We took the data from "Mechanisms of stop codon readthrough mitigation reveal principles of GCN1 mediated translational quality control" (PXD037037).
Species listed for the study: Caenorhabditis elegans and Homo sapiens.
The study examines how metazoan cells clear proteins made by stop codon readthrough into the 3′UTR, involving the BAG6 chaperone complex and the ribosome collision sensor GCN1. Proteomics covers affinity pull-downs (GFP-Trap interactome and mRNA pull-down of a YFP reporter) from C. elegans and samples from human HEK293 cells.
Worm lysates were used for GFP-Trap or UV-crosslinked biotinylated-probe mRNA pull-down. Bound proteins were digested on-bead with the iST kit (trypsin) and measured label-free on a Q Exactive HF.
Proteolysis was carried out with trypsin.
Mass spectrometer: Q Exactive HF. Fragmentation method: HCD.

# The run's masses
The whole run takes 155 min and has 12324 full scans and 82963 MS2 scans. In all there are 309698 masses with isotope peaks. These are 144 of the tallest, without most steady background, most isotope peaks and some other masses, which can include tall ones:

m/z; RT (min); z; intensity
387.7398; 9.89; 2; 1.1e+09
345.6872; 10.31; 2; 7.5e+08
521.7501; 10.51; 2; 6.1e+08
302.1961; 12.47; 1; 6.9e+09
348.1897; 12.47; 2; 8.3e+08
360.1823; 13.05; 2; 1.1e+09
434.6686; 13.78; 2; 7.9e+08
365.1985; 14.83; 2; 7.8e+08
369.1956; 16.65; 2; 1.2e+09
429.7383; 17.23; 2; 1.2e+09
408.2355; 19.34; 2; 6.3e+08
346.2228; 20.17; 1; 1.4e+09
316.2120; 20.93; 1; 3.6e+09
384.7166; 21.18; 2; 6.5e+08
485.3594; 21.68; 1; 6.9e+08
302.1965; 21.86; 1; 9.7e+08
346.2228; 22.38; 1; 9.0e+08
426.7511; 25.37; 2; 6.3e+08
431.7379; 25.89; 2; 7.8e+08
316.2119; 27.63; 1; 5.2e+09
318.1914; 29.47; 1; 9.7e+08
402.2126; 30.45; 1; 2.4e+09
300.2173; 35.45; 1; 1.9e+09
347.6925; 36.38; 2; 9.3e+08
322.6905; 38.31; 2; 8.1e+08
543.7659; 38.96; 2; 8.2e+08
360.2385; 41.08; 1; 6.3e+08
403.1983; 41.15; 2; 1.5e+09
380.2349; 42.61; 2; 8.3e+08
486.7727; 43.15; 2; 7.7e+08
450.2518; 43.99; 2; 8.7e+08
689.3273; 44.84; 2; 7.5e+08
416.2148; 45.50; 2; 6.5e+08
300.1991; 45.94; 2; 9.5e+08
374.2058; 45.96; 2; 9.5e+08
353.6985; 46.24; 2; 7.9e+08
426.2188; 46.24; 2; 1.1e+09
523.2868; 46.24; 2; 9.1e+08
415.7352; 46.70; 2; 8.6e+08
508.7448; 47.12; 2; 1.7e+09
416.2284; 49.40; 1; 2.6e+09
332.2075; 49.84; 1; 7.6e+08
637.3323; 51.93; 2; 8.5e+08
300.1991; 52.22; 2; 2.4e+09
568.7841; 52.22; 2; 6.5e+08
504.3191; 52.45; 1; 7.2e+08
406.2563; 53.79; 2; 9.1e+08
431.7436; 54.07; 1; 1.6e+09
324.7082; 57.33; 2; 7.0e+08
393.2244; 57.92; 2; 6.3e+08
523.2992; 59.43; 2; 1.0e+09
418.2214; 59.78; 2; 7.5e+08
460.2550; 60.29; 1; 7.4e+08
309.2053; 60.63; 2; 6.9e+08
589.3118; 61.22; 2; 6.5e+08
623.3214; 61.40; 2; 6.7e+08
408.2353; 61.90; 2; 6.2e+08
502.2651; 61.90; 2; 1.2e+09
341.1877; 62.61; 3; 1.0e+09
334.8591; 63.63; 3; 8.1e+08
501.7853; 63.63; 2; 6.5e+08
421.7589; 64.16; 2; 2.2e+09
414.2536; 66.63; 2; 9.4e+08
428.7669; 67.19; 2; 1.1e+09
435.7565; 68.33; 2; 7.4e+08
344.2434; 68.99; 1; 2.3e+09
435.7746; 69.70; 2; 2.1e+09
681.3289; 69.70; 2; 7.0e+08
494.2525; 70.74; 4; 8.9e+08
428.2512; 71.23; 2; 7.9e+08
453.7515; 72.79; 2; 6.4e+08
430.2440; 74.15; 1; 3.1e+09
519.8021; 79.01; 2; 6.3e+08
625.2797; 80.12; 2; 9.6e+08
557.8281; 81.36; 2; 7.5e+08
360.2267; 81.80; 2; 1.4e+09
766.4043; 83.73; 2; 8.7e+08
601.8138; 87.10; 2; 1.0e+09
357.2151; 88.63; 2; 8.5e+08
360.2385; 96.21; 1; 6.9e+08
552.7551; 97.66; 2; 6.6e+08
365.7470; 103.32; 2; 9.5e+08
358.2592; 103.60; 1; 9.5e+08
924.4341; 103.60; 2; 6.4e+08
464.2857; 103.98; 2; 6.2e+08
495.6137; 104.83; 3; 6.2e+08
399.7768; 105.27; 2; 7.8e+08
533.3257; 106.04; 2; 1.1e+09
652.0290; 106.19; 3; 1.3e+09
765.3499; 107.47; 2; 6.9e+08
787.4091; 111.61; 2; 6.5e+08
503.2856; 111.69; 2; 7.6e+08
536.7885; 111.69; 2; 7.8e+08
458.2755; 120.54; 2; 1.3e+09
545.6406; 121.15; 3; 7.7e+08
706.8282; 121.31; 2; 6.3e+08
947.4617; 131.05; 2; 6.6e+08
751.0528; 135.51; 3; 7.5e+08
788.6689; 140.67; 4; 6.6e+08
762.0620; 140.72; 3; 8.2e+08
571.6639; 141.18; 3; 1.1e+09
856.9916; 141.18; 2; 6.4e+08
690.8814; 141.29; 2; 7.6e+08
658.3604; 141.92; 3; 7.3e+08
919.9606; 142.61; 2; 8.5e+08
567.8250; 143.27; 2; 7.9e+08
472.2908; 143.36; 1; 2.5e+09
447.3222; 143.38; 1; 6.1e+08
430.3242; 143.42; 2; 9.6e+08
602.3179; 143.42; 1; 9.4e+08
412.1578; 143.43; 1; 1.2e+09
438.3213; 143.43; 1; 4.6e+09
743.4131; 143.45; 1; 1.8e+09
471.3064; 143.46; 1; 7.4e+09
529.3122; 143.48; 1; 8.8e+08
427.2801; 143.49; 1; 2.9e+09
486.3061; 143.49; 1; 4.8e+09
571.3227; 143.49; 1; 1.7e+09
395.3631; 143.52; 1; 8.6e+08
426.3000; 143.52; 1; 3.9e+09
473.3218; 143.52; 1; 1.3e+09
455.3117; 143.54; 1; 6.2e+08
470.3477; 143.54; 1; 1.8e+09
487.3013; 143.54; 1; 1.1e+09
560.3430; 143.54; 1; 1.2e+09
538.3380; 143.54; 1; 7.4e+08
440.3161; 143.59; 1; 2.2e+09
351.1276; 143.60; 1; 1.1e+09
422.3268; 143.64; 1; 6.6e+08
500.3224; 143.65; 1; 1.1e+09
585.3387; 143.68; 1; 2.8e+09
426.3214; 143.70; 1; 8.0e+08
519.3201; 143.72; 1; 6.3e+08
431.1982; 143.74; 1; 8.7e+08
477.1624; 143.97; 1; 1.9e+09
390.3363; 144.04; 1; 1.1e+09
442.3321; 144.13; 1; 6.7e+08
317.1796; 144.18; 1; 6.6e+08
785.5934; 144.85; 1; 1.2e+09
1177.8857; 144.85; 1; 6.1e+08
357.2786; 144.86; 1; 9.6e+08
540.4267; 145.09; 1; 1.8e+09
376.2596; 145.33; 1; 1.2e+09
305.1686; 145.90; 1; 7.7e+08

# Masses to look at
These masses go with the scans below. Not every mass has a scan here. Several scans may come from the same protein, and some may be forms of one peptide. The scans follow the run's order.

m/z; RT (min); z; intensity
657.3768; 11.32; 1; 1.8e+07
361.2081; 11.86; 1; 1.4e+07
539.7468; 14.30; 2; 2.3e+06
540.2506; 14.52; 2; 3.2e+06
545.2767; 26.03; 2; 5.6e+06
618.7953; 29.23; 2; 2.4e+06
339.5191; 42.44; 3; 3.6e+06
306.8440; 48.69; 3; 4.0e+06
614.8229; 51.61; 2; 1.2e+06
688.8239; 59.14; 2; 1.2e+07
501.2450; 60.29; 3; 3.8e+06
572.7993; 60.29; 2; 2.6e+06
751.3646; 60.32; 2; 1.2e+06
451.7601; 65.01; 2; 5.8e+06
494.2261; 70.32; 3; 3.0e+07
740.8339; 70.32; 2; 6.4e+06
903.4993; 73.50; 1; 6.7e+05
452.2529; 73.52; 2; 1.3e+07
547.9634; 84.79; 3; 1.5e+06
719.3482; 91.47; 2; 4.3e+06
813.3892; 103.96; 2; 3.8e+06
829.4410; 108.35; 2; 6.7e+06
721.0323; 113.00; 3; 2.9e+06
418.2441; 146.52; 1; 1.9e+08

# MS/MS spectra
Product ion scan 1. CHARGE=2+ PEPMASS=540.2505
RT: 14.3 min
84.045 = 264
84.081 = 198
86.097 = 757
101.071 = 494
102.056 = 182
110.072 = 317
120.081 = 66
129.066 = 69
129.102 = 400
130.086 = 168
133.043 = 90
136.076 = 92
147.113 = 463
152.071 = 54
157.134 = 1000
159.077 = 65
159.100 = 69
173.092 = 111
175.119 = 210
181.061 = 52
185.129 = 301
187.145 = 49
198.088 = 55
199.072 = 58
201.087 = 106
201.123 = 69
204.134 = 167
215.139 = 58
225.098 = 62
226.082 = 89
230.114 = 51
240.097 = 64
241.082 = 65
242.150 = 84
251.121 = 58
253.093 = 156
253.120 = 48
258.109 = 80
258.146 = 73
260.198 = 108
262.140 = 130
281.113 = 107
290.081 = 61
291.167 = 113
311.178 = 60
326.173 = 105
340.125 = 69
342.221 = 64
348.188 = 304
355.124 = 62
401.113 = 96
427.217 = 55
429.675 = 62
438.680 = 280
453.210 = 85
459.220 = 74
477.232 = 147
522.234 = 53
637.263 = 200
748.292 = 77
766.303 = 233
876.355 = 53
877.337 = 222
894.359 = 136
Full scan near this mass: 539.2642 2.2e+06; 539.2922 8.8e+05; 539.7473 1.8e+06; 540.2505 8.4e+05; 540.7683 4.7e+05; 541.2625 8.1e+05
Assignment: ALQEC(+57.02)EGSGK selected as M+1 [high, 99%]
Protein: Pre-mRNA-processing factor 6 (prp-6, Q9GRZ2)
Matched peaks: 147.113 = y1; 204.134 = y2; 291.167 = y3; 348.188 = y4; 477.232 = y5; 637.263 = y6; 766.303 = y7; 894.359 = y8; 185.129 = b2; 129.102 = y1-H2O; 130.086 = y1-NH3; 459.220 = y5-H2O; 230.114 = y5-H2O^2; 748.292 = y7-H2O; 876.355 = y8-H2O; 877.337 = y8-NH3; 438.680 = y8-H2O^2; 157.134 = a2; 240.097 = QE-H2O internal; 242.150 = LQ internal; 258.109 = QE internal; 290.081 = EC(+57.02) internal; 84.045 = immonium E-H2O; 84.081 = immonium K-NH3; 86.097 = immonium L/I; 101.071 = immonium Q; 102.056 = immonium E; 133.043 = immonium C(cam)

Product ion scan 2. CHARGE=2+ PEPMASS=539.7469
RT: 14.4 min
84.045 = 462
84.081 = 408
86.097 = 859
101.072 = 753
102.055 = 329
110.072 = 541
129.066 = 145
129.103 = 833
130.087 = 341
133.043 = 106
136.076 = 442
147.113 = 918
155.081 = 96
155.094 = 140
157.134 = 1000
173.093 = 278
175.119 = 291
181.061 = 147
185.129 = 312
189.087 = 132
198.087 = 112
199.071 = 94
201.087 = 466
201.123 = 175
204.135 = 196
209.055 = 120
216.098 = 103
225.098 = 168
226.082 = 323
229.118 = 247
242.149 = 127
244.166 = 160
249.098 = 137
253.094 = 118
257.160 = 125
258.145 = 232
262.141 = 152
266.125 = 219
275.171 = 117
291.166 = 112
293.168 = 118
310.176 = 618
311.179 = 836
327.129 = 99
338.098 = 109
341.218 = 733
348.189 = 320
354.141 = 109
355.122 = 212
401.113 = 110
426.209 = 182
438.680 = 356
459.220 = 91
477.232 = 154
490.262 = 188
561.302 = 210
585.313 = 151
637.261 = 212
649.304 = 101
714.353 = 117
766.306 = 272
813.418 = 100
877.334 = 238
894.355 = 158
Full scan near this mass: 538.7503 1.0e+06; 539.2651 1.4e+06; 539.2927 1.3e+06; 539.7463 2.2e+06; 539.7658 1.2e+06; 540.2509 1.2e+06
Assignment: ALQEC(+57.02)EGSGK [high, 99%]
Protein: Pre-mRNA-processing factor 6 (prp-6, Q9GRZ2)
Matched peaks: 147.113 = y1; 204.135 = y2; 291.166 = y3; 348.189 = y4; 477.232 = y5; 637.261 = y6; 766.306 = y7; 894.355 = y8; 185.129 = b2; 129.103 = y1-H2O; 130.087 = y1-NH3; 459.220 = y5-H2O; 877.334 = y8-NH3; 438.680 = y8-H2O^2; 157.134 = a2; 84.045 = immonium E-H2O; 84.081 = immonium K-NH3; 86.097 = immonium L/I; 101.072 = immonium Q; 102.055 = immonium E; 133.043 = immonium C(cam)

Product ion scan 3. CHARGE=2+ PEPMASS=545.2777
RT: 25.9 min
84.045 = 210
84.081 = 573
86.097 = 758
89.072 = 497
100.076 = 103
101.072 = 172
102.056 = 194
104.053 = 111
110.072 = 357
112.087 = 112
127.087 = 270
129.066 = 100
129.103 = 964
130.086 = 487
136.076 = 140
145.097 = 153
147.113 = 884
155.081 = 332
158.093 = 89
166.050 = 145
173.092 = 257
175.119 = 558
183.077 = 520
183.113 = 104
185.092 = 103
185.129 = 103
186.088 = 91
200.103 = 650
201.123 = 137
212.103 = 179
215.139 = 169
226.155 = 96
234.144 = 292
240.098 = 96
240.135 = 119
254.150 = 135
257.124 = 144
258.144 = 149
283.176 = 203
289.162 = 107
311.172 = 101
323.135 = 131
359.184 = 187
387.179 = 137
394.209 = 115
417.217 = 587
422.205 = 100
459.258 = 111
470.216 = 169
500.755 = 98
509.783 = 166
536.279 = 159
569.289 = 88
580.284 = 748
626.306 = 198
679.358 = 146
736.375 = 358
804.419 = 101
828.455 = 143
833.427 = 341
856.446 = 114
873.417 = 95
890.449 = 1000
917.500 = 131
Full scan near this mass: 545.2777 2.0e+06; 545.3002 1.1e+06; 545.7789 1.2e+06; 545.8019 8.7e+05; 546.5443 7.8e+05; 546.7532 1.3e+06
Assignment: AQGPGVYQNR [high, 99%]
Protein: Polyadenylate-binding protein (Q17350)
Matched peaks: 175.119 = y1; 289.162 = y2; 417.217 = y3; 580.284 = y4; 679.358 = y5; 736.375 = y6; 833.427 = y7; 890.449 = y8; 200.103 = b2; 257.124 = b3; 158.093 = y1-NH3; 873.417 = y8-NH3; 183.077 = b2-NH3; 240.098 = b3-NH3; 212.103 = GPG internal; 254.150 = PGV internal; 311.172 = GPGV internal; 84.045 = immonium Q-NH3; 101.072 = immonium Q; 112.087 = immonium R-NH3; 136.076 = immonium Y

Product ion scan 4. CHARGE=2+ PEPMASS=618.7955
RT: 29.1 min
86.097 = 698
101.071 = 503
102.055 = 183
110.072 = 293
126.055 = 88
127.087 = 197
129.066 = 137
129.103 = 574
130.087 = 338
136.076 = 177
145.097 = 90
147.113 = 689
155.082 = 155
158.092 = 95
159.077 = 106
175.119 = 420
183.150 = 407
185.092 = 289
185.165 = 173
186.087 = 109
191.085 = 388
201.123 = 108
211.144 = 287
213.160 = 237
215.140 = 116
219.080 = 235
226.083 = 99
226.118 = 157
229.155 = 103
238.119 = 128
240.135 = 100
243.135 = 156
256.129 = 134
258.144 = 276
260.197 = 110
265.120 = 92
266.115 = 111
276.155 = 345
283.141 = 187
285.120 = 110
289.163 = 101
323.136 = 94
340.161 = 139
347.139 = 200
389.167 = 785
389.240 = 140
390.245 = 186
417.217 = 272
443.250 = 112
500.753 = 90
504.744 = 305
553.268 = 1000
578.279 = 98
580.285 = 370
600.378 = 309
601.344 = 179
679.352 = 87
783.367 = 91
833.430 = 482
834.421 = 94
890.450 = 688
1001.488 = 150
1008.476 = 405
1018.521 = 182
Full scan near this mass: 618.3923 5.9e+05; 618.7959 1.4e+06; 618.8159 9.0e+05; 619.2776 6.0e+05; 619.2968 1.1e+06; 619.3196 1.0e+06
Relative to scan 3, this peptide measures about 147.04 Da heavier. Shared peaks include that scan's y1, y2, y3, y4, y5, y7 and y8. Shifted by that mass: that scan's b2 to 347.139 (b3 here).
Assignment: M(+15.99)AQGPGVYQNR [high, 99%]
Protein: Polyadenylate-binding protein (Q17350)
Matched peaks: 175.119 = y1; 289.163 = y2; 417.217 = y3; 580.285 = y4; 679.352 = y5; 833.430 = y7; 890.450 = y8; 1018.521 = y9; 219.080 = b2; 347.139 = b3; 158.092 = y1-NH3; 1001.488 = y9-NH3; 155.082 = b2-CH4SO; 283.141 = b3-CH4SO; 340.161 = b4-CH4SO; 191.085 = a2; 101.071 = immonium Q; 136.076 = immonium Y

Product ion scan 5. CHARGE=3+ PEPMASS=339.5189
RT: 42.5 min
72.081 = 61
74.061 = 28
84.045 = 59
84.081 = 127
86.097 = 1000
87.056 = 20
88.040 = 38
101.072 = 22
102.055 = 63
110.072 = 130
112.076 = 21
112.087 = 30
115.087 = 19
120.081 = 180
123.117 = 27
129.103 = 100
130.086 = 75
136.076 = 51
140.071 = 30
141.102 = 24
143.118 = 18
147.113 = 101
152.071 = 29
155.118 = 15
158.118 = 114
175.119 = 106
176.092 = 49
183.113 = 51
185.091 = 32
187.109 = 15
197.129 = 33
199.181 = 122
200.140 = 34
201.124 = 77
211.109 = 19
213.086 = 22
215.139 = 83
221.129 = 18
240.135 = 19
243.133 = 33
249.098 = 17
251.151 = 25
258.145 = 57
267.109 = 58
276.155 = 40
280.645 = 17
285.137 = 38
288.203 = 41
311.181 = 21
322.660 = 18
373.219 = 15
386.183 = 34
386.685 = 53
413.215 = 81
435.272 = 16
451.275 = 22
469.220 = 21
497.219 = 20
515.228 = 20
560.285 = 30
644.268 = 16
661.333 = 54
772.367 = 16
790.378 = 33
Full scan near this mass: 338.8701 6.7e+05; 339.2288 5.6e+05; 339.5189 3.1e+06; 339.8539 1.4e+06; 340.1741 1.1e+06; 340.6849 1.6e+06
Assignment: LIETFHEK [high, 99%]
Protein: Abnormal embryogenesis protein 30 (emb-30, P34441)
Matched peaks: 147.113 = y1; 74.061 = y1^2; 276.155 = y2; 413.215 = y3; 560.285 = y4; 280.645 = y4^2; 661.333 = y5; 790.378 = y6; 129.103 = y1-H2O; 130.086 = y1-NH3; 258.145 = y2-H2O; 322.660 = y5-NH3^2; 772.367 = y6-H2O; 386.685 = y6-H2O^2; 199.181 = a2; 215.139 = IE-CO internal; 243.133 = IE internal; 249.098 = HE-H2O internal; 267.109 = HE internal; 285.137 = FH internal; 386.183 = TFH internal; 515.228 = ETFH internal; 84.045 = immonium E-H2O; 84.081 = immonium K-NH3; 86.097 = immonium L/I; 102.055 = immonium E; 110.072 = immonium H; 120.081 = immonium F

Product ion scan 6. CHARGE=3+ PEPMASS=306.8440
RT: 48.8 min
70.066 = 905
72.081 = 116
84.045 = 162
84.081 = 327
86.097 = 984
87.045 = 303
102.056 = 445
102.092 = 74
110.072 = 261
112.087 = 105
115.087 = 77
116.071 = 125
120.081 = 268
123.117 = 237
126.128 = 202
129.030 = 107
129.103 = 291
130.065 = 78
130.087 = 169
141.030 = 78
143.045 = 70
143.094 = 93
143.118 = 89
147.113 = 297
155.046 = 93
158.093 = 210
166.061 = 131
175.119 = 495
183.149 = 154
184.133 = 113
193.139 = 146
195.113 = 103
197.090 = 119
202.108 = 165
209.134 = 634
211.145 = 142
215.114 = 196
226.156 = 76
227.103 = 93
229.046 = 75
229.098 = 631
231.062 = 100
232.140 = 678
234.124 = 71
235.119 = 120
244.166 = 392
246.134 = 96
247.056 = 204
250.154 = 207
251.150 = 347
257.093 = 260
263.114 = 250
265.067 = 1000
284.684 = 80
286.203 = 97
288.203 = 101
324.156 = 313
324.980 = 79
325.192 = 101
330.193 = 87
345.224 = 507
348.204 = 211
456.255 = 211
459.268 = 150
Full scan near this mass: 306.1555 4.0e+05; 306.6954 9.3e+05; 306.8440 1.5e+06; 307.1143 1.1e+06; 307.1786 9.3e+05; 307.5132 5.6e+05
Assignment: LHPPELGR [high, 98%]
Protein: Pre-mRNA-processing factor 6 (prp-6, Q9GRZ2)
Matched peaks: 175.119 = y1; 232.140 = y2; 345.224 = y3; 251.150 = b2; 348.204 = b3; 158.093 = y1-NH3; 215.114 = y2-NH3; 456.255 = y4-H2O; 330.193 = b3-H2O; 324.156 = PPE internal; 70.066 = immonium P; 84.045 = immonium E-H2O; 86.097 = immonium L/I; 102.056 = immonium E; 110.072 = immonium H; 112.087 = immonium R-NH3

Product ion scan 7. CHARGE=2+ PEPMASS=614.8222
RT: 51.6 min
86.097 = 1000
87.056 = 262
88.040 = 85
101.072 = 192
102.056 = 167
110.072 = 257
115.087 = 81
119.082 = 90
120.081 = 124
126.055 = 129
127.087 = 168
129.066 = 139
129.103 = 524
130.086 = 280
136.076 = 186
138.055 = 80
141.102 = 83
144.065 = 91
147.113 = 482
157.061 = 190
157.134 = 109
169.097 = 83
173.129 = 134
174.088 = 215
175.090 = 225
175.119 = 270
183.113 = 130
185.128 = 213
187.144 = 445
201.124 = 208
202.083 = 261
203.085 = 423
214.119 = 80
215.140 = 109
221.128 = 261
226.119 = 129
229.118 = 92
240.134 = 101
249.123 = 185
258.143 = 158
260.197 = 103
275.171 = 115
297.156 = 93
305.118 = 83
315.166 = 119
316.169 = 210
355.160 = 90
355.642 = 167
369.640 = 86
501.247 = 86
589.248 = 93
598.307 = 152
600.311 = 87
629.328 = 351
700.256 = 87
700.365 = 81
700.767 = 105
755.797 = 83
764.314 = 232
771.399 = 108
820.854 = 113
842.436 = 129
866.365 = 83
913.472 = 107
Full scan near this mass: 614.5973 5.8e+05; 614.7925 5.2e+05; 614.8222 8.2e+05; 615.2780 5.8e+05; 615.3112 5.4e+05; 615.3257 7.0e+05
Assignment: AMLAAAAPQEQK [high, 99%]
Protein: Polyadenylate-binding protein (Q17350)
Matched peaks: 147.113 = y1; 275.171 = y2; 629.328 = y5; 700.365 = y6; 771.399 = y7; 842.436 = y8; 913.472 = y9; 203.085 = b2; 316.169 = b3; 600.311 = b7; 129.103 = y1-H2O; 130.086 = y1-NH3; 258.143 = y2-NH3; 175.090 = a2; 214.119 = AAA internal; 240.134 = AAP internal; 297.156 = APQ internal; 355.160 = PQE internal; 86.097 = immonium L/I; 101.072 = immonium Q; 102.056 = immonium E

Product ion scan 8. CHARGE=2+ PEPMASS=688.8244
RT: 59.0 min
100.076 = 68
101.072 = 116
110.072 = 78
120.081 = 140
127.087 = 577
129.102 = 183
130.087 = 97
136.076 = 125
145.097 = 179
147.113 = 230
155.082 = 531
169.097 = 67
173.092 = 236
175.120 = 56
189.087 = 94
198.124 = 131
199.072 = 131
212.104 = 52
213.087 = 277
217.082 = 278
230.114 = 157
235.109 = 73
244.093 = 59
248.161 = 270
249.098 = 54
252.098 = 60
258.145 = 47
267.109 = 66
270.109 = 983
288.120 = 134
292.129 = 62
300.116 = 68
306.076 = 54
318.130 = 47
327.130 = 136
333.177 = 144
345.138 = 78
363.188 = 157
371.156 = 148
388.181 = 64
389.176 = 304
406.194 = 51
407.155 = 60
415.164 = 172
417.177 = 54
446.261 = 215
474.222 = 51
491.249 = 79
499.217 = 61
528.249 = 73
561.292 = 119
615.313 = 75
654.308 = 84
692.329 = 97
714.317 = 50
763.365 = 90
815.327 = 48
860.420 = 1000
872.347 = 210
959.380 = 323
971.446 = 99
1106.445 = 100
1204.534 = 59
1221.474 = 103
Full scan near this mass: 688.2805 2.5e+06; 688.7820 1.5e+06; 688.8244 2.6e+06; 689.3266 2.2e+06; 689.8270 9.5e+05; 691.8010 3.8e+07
Assignment: ATDTQPAMDLGEK [high, 99%]
Protein: Probable arginine kinase ZC434.8 (ZC434.8, Q27535)
Matched peaks: 147.113 = y1; 333.177 = y3; 446.261 = y4; 561.292 = y5; 692.329 = y6; 763.365 = y7; 860.420 = y8; 173.092 = b2; 288.120 = b3; 129.102 = y1-H2O; 130.087 = y1-NH3; 258.145 = y2-H2O; 971.446 = y9-NH3; 155.082 = b2-H2O; 270.109 = b3-H2O; 371.156 = b4-H2O; 499.217 = b5-H2O; 145.097 = a2; 169.097 = PA internal; 189.087 = TD-CO internal; 199.072 = TD-H2O internal; 212.104 = TQ-H2O internal; 217.082 = TD internal; 230.114 = TQ internal; 318.130 = TDT internal; 327.130 = DTQ-H2O internal; 345.138 = DTQ internal; 415.164 = PAMD internal; 528.249 = PAMDL internal; 101.072 = immonium Q

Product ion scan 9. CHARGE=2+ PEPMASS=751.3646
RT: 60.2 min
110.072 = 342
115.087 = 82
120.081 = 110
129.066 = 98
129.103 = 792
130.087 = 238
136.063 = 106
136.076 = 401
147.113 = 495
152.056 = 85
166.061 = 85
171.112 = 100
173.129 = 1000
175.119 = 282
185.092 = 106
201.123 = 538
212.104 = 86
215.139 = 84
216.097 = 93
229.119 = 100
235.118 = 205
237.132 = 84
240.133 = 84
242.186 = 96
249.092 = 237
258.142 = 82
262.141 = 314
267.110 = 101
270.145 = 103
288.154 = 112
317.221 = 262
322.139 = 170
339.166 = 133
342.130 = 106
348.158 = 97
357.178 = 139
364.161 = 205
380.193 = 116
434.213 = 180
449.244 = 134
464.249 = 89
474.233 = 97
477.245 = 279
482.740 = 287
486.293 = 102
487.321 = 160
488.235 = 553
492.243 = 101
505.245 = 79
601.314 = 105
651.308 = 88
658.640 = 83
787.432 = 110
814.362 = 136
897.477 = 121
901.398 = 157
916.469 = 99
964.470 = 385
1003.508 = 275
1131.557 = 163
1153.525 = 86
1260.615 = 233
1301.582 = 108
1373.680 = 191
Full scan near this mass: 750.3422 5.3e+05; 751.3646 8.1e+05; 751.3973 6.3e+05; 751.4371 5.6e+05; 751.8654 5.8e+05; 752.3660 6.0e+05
Assignment: SISSYPHEIPEDK [high, 99%]
Protein: Abnormal embryogenesis protein 30 (emb-30, P34441)
Matched peaks: 147.113 = y1; 262.141 = y2; 488.235 = y4; 601.314 = y5; 434.213 = y7^2; 964.470 = y8; 482.740 = y8^2; 1301.582 = y11; 651.308 = y11^2; 201.123 = b2; 288.154 = b3; 901.398 = b8; 129.103 = y1-H2O; 130.087 = y1-NH3; 474.233 = y8-NH3^2; 270.145 = b3-H2O; 357.178 = b4-H2O; 173.129 = a2; 235.118 = PH internal; 267.110 = HE internal; 342.130 = PED internal; 348.158 = SYP internal; 364.161 = PHE internal; 380.193 = HEI internal; 477.245 = PHEI internal; 110.072 = immonium H; 136.076 = immonium Y

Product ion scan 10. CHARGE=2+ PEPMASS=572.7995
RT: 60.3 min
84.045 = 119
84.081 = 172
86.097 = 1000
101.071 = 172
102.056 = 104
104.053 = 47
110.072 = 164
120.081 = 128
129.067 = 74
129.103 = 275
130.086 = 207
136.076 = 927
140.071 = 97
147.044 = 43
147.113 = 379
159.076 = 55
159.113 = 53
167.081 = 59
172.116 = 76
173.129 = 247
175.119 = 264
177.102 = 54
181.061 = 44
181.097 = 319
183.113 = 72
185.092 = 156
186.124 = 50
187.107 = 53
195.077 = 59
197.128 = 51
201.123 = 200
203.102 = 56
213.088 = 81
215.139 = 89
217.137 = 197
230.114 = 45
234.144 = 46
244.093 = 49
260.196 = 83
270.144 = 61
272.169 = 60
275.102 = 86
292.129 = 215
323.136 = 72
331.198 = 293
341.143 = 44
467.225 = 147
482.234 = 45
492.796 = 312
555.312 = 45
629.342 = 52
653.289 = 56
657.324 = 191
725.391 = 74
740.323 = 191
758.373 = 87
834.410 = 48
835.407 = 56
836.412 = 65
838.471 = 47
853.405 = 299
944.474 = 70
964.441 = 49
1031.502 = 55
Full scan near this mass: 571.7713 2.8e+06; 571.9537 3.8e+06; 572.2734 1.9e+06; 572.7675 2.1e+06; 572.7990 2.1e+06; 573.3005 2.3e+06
Assignment: ISSVTPSYYK [high, 99%]
Protein: Abnormal embryogenesis protein 30 (emb-30, P34441)
Matched peaks: 147.113 = y1; 657.324 = y5; 758.373 = y6; 944.474 = y8; 1031.502 = y9; 201.123 = b2; 129.103 = y1-H2O; 130.086 = y1-NH3; 183.113 = b2-H2O; 270.144 = b3-H2O; 173.129 = a2; 84.081 = immonium K-NH3; 86.097 = immonium L/I; 136.076 = immonium Y

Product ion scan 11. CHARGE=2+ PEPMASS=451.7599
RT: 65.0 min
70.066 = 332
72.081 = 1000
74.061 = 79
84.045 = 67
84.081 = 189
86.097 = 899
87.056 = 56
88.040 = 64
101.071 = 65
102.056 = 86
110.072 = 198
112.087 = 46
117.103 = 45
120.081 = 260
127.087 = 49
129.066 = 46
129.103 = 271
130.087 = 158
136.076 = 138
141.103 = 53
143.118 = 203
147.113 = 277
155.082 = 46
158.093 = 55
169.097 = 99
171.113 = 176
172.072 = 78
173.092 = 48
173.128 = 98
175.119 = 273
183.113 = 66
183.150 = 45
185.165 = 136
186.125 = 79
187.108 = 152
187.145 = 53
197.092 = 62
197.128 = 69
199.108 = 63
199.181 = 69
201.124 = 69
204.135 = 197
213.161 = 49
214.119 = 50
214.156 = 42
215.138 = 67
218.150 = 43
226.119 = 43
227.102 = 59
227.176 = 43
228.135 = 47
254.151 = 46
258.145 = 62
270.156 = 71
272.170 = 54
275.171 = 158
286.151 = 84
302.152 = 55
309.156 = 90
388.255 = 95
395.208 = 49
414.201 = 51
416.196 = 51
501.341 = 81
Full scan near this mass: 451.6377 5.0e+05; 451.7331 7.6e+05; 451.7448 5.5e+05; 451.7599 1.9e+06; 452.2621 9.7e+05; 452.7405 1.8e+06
Assignment: VNGMLLAGK [high, 98%]
Protein: Polyadenylate-binding protein (Q17350)
Matched peaks: 147.113 = y1; 204.135 = y2; 275.171 = y3; 388.255 = y4; 501.341 = y5; 214.119 = b2; 129.103 = y1-H2O; 130.087 = y1-NH3; 187.108 = y2-NH3; 258.145 = y3-NH3; 197.092 = b2-NH3; 186.125 = a2; 101.071 = AG-CO internal; 129.066 = AG internal; 172.072 = NG internal; 199.181 = LL-CO internal; 227.176 = LL internal; 302.152 = GML internal; 416.196 = NGML internal; 72.081 = immonium V; 84.081 = immonium K-NH3; 86.097 = immonium L/I; 87.056 = immonium N

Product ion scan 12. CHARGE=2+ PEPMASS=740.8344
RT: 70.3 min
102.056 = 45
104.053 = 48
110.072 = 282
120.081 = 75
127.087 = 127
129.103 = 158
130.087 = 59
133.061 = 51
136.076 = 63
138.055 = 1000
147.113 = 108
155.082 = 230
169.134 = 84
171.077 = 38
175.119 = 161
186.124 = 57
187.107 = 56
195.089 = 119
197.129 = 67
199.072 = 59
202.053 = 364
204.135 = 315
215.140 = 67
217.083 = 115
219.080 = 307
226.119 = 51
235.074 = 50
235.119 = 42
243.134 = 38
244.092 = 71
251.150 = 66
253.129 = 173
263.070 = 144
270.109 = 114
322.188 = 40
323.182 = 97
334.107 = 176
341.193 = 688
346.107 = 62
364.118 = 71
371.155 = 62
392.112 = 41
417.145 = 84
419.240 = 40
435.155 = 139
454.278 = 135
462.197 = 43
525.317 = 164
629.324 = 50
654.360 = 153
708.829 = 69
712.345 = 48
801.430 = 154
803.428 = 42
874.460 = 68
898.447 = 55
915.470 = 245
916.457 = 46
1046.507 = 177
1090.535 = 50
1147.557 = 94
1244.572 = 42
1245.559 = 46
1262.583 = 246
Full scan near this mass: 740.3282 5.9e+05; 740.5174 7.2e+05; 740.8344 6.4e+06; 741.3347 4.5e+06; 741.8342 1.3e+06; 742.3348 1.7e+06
Assignment: AM(+15.99)DTMNFEALHGK [high, 99%]
Protein: Polyadenylate-binding protein (Q17350)
Matched peaks: 147.113 = y1; 204.135 = y2; 341.193 = y3; 454.278 = y4; 525.317 = y5; 654.360 = y6; 801.430 = y7; 915.470 = y8; 1046.507 = y9; 1147.557 = y10; 1262.583 = y11; 219.080 = b2; 334.107 = b3; 435.155 = b4; 129.103 = y1-H2O; 130.087 = y1-NH3; 186.124 = y2-H2O; 187.107 = y2-NH3; 323.182 = y3-H2O; 898.447 = y8-NH3; 1244.572 = y11-H2O; 1245.559 = y11-NH3; 155.082 = b2-CH4SO; 270.109 = b3-CH4SO; 371.155 = b4-CH4SO; 417.145 = b4-H2O; 708.829 = p-CH4SO^2; 195.089 = HG internal; 199.072 = DT-H2O internal; 217.083 = DT internal; 235.074 = M(+15.99)D-CO internal; 251.150 = LH internal; 263.070 = M(+15.99)D internal; 322.188 = ALH internal; 346.107 = M(+15.99)DT-H2O internal; 364.118 = M(+15.99)DT internal; 462.197 = NFEA internal; 102.056 = immonium E; 104.053 = immonium M; 110.072 = immonium H; 120.081 = immonium F

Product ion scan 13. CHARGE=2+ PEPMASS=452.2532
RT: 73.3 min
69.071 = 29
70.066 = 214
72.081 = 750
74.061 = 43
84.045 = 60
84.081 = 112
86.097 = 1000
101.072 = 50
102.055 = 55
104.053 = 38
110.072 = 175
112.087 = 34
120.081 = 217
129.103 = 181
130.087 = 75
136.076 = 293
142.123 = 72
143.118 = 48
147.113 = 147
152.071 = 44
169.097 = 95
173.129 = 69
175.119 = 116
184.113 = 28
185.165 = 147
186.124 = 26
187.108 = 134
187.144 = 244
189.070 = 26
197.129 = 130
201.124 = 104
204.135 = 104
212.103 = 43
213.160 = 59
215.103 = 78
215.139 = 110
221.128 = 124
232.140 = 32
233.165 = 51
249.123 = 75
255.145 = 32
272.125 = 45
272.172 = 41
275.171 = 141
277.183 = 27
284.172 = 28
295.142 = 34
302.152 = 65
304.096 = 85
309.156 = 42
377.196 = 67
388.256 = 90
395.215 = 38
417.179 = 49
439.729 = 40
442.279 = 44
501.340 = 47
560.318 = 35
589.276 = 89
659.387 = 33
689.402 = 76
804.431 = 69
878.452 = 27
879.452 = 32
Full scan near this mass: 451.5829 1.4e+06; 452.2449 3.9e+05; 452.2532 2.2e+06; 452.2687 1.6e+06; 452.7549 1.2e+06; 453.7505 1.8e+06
Against scan 11, this peptide measures about 0.99 Da heavier. Shared peaks include that scan's y1, y2, y3, y4 and y5. Moved by the same mass: that scan's b2 to 215.103.
Assignment: VN(+0.98)GMLLAGK [high, 99%]
Protein: Polyadenylate-binding protein (Q17350)
Matched peaks: 147.113 = y1; 204.135 = y2; 275.171 = y3; 388.256 = y4; 501.340 = y5; 689.402 = y7; 804.431 = y8; 215.103 = b2; 272.125 = b3; 129.103 = y1-H2O; 130.087 = y1-NH3; 186.124 = y2-H2O; 187.108 = a2; 189.070 = GM internal; 302.152 = GML internal; 304.096 = N(+0.98)GM internal; 417.179 = N(+0.98)GML internal; 72.081 = immonium V; 84.081 = immonium K-NH3; 86.097 = immonium L/I; 104.053 = immonium M

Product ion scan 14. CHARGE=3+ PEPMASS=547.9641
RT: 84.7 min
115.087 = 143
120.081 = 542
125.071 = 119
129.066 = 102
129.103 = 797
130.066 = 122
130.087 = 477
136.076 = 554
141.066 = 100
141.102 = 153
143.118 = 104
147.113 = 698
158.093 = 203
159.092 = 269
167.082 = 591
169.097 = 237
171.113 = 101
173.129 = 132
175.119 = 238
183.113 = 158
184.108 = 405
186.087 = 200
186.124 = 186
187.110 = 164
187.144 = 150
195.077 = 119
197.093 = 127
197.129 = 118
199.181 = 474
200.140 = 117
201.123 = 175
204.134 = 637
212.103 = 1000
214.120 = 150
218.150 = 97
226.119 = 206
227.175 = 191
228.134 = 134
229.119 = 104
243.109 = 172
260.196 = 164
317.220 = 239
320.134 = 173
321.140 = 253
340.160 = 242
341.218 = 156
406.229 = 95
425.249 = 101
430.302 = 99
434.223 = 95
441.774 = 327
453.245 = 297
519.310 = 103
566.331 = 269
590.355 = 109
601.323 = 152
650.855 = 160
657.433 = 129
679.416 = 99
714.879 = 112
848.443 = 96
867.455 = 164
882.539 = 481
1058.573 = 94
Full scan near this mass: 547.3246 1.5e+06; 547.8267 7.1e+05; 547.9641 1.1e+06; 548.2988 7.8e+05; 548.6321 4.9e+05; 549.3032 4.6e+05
Assignment: VNQVEINRDQWLK [fairly high, 90%]
Protein: Pre-mRNA-processing factor 6 (prp-6, Q9GRZ2)
Matched peaks: 147.113 = y1; 260.196 = y2; 601.323 = y9^2; 650.855 = y10^2; 714.879 = y11^2; 214.120 = b2; 129.103 = y1-H2O; 130.087 = y1-NH3; 197.093 = b2-NH3; 186.124 = a2; 159.092 = immonium W

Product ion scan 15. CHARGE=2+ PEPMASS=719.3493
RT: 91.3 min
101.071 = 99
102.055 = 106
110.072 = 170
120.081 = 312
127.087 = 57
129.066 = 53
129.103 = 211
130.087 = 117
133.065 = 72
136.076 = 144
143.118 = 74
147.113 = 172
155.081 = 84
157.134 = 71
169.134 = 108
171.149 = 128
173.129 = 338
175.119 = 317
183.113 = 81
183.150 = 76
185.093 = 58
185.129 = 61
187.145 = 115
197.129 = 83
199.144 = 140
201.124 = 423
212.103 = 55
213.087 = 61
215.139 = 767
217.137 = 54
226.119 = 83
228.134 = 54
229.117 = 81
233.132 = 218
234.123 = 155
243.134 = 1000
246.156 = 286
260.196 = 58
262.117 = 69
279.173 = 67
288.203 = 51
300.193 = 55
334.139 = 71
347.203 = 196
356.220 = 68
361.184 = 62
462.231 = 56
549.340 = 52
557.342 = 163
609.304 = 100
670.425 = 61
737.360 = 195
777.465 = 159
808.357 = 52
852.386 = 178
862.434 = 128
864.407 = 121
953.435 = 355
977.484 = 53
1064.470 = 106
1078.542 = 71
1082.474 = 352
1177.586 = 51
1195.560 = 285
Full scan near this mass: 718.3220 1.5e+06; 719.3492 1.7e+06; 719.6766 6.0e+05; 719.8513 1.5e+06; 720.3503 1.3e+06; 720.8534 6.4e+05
Assignment: IEIETDQFDTAR [high, 99%]
Protein: Pre-mRNA-processing factor 6 (prp-6, Q9GRZ2)
Matched peaks: 175.119 = y1; 246.156 = y2; 347.203 = y3; 462.231 = y4; 609.304 = y5; 737.360 = y6; 852.386 = y7; 953.435 = y8; 1082.474 = y9; 1195.560 = y10; 243.134 = b2; 356.220 = b3; 1064.470 = y9-H2O; 215.139 = a2; 101.071 = immonium Q; 102.055 = immonium E; 120.081 = immonium F

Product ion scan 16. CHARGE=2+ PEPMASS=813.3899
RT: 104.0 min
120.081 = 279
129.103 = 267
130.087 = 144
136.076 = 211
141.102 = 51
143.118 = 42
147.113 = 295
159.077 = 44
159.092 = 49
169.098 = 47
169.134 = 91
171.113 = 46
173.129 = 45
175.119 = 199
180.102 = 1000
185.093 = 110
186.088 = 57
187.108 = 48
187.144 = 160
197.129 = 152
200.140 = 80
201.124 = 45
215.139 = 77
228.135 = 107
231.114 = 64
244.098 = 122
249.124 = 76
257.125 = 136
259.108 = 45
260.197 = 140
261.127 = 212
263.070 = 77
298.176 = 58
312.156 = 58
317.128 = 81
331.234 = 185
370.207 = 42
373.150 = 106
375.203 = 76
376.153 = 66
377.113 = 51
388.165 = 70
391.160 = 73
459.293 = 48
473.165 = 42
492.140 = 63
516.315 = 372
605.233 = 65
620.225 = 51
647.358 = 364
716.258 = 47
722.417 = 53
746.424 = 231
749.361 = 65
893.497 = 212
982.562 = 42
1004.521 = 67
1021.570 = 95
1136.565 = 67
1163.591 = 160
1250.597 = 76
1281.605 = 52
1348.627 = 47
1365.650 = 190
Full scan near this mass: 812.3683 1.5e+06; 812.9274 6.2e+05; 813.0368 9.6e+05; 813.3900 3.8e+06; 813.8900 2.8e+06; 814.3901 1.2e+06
Assignment: LM(+15.99)DNDQFVMGQALK [high, 99%]
Protein: Alkyldihydroxyacetonephosphate synthase (ads-1, O45218)
Matched peaks: 147.113 = y1; 260.197 = y2; 331.234 = y3; 459.293 = y4; 516.315 = y5; 647.358 = y6; 746.424 = y7; 893.497 = y8; 1365.650 = y12; 261.127 = b2; 376.153 = b3; 129.103 = y1-H2O; 130.087 = y1-NH3; 1004.521 = y9-NH3; 1348.627 = y12-NH3; 197.129 = b2-CH4SO; 312.156 = b3-CH4SO; 473.165 = b4-NH3; 716.258 = b6-NH3; 186.088 = GQ internal; 257.125 = GQA internal; 263.070 = M(+15.99)D internal; 317.128 = MGQ internal; 370.207 = GQAL internal; 375.203 = QFV internal; 377.113 = M(+15.99)DN internal; 388.165 = MGQA internal; 391.160 = DQF internal; 492.140 = M(+15.99)DND internal; 120.081 = immonium F

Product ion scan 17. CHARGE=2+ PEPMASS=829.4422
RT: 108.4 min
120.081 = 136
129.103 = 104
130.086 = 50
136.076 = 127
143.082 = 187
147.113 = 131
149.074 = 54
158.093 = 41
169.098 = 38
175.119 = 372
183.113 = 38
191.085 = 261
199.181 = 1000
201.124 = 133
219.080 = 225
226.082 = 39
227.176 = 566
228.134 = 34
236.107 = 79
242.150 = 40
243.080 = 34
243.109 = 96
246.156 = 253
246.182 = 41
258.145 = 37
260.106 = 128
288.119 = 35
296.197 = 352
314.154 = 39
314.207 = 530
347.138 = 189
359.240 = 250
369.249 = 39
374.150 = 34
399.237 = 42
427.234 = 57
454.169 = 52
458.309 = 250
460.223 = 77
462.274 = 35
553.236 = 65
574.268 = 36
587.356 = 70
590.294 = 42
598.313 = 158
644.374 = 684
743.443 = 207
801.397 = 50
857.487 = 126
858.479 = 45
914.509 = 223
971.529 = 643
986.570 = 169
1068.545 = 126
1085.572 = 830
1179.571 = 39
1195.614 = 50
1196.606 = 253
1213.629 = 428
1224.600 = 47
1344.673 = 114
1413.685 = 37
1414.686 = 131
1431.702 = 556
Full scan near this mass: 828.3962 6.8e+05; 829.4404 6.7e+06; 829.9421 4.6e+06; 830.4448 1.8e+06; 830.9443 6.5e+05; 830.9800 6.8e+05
Assignment: IISMQNGGNVGEVLAR [high, 99%]
Protein: Probable arginine kinase ZC434.8 (ZC434.8, Q27535)
Matched peaks: 175.119 = y1; 246.156 = y2; 359.240 = y3; 458.309 = y4; 587.356 = y5; 644.374 = y6; 743.443 = y7; 857.487 = y8; 914.509 = y9; 971.529 = y10; 1085.572 = y11; 1213.629 = y12; 1344.673 = y13; 1431.702 = y14; 227.176 = b2; 314.207 = b3; 801.397 = b8; 158.093 = y1-NH3; 1068.545 = y11-NH3; 1195.614 = y12-H2O; 1196.606 = y12-NH3; 598.313 = y12-H2O^2; 1413.685 = y14-H2O; 1414.686 = y14-NH3; 296.197 = b3-H2O; 427.234 = b4-H2O; 199.181 = a2; 183.113 = IS-H2O internal; 191.085 = SM-CO internal; 201.124 = IS internal; 219.080 = SM internal; 243.109 = QN internal; 260.106 = MQ internal; 347.138 = SMQ internal; 374.150 = MQN internal; 460.223 = ISMQ internal

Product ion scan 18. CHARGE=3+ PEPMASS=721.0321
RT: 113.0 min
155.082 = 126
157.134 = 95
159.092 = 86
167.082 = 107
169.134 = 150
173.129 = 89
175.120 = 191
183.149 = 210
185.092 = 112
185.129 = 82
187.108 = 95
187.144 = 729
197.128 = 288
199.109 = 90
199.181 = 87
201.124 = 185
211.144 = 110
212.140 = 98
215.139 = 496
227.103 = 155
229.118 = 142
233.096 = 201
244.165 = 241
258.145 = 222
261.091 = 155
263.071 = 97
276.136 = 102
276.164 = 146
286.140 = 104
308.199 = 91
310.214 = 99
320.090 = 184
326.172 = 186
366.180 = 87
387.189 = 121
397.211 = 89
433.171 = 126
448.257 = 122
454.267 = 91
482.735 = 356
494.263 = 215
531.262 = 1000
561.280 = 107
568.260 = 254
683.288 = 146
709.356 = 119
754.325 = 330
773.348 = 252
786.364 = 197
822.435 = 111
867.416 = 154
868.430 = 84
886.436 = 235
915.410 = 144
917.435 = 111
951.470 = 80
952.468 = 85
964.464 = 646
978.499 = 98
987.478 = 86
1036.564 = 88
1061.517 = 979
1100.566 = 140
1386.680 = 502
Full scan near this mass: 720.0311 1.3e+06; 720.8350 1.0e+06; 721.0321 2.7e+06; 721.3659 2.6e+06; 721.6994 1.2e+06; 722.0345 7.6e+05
Assignment: ITIGDM(+15.99)KPEVPPIADYEEK [high, 99%]
Protein: Abnormal embryogenesis protein 30 (emb-30, P34441)
Matched peaks: 568.260 = y4; 683.288 = y5; 754.325 = y6; 867.416 = y7; 964.464 = y8; 482.735 = y8^2; 1061.517 = y9; 531.262 = y9^2; 1386.680 = y12; 917.435 = y16^2; 215.139 = b2; 1100.566 = b10; 258.145 = y2-H2O; 387.189 = y3-H2O; 197.128 = b2-H2O; 310.214 = b3-H2O; 1036.564 = b10-CH4SO; 187.144 = a2; 157.134 = IA-CO internal; 183.149 = PI-CO internal; 185.129 = IA internal; 199.109 = PE-CO internal; 201.124 = EV-CO internal; 211.144 = PI internal; 227.103 = PE internal; 229.118 = EV internal; 263.071 = DM(+15.99) internal; 276.136 = M(+15.99)K internal; 286.140 = IGD internal; 308.199 = PPI internal; 320.090 = GDM(+15.99) internal; 326.172 = PEV internal; 397.211 = PIAD internal; 454.267 = KPEV internal; 494.263 = PPIAD internal

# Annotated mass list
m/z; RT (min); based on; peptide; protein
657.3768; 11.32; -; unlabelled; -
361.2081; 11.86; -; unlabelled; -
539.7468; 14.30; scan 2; ALQEC(+57.02)EGSGK; prp-6
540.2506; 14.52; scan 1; ALQEC(+57.02)EGSGK selected as M+1; prp-6
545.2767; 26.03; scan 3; AQGPGVYQNR; Polyadenylate-binding protein (Q17350)
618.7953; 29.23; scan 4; M(+15.99)AQGPGVYQNR; Polyadenylate-binding protein (Q17350)
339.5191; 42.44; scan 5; LIETFHEK; emb-30
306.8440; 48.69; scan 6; LHPPELGR; prp-6
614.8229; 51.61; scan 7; AMLAAAAPQEQK; Polyadenylate-binding protein (Q17350)
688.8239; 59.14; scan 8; ATDTQPAMDLGEK; ZC434.8
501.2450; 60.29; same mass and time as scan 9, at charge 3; SISSYPHEIPEDK; emb-30
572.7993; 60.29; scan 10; ISSVTPSYYK; emb-30
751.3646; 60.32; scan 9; SISSYPHEIPEDK; emb-30
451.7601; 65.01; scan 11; VNGMLLAGK; Polyadenylate-binding protein (Q17350)
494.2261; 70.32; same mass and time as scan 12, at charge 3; AM(+15.99)DTMNFEALHGK; Polyadenylate-binding protein (Q17350)
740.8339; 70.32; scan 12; AM(+15.99)DTMNFEALHGK; Polyadenylate-binding protein (Q17350)
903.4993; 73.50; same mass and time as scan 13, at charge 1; VN(+0.98)GMLLAGK; Polyadenylate-binding protein (Q17350)
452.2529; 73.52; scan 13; VN(+0.98)GMLLAGK; Polyadenylate-binding protein (Q17350)
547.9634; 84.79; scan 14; VNQVEINRDQWLK; prp-6
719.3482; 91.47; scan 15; IEIETDQFDTAR; prp-6
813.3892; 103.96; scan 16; LM(+15.99)DNDQFVMGQALK; ads-1
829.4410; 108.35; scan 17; IISMQNGGNVGEVLAR; ZC434.8
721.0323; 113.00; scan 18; ITIGDM(+15.99)KPEVPPIADYEEK; emb-30
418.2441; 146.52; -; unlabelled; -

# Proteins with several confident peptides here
- Scans 1, 2, 6, 14 and 15: 4 peptides of Pre-mRNA-processing factor 6 (prp-6, Q9GRZ2). These scans cover residues 378-385, 522-534, 678-689 and 830-839 of its 968 residues.
- Scans 3, 4, 7, 11, 12 and 13: 5 peptides of Polyadenylate-binding protein (Q17350). These scans cover residues 89-101, 180-188, 473-483 and 572-583 of its 646 residues.
- Scans 5, 9, 10 and 18: 4 peptides of Abnormal embryogenesis protein 30 (emb-30, P34441). These scans cover residues 578-585, 752-761, 899-911 and 950-968 of its 1027 residues.
- Scans 8 and 17: 2 peptides of Probable arginine kinase ZC434.8 (ZC434.8, Q27535). These scans cover residues 96-108 and 234-249 of its 360 residues.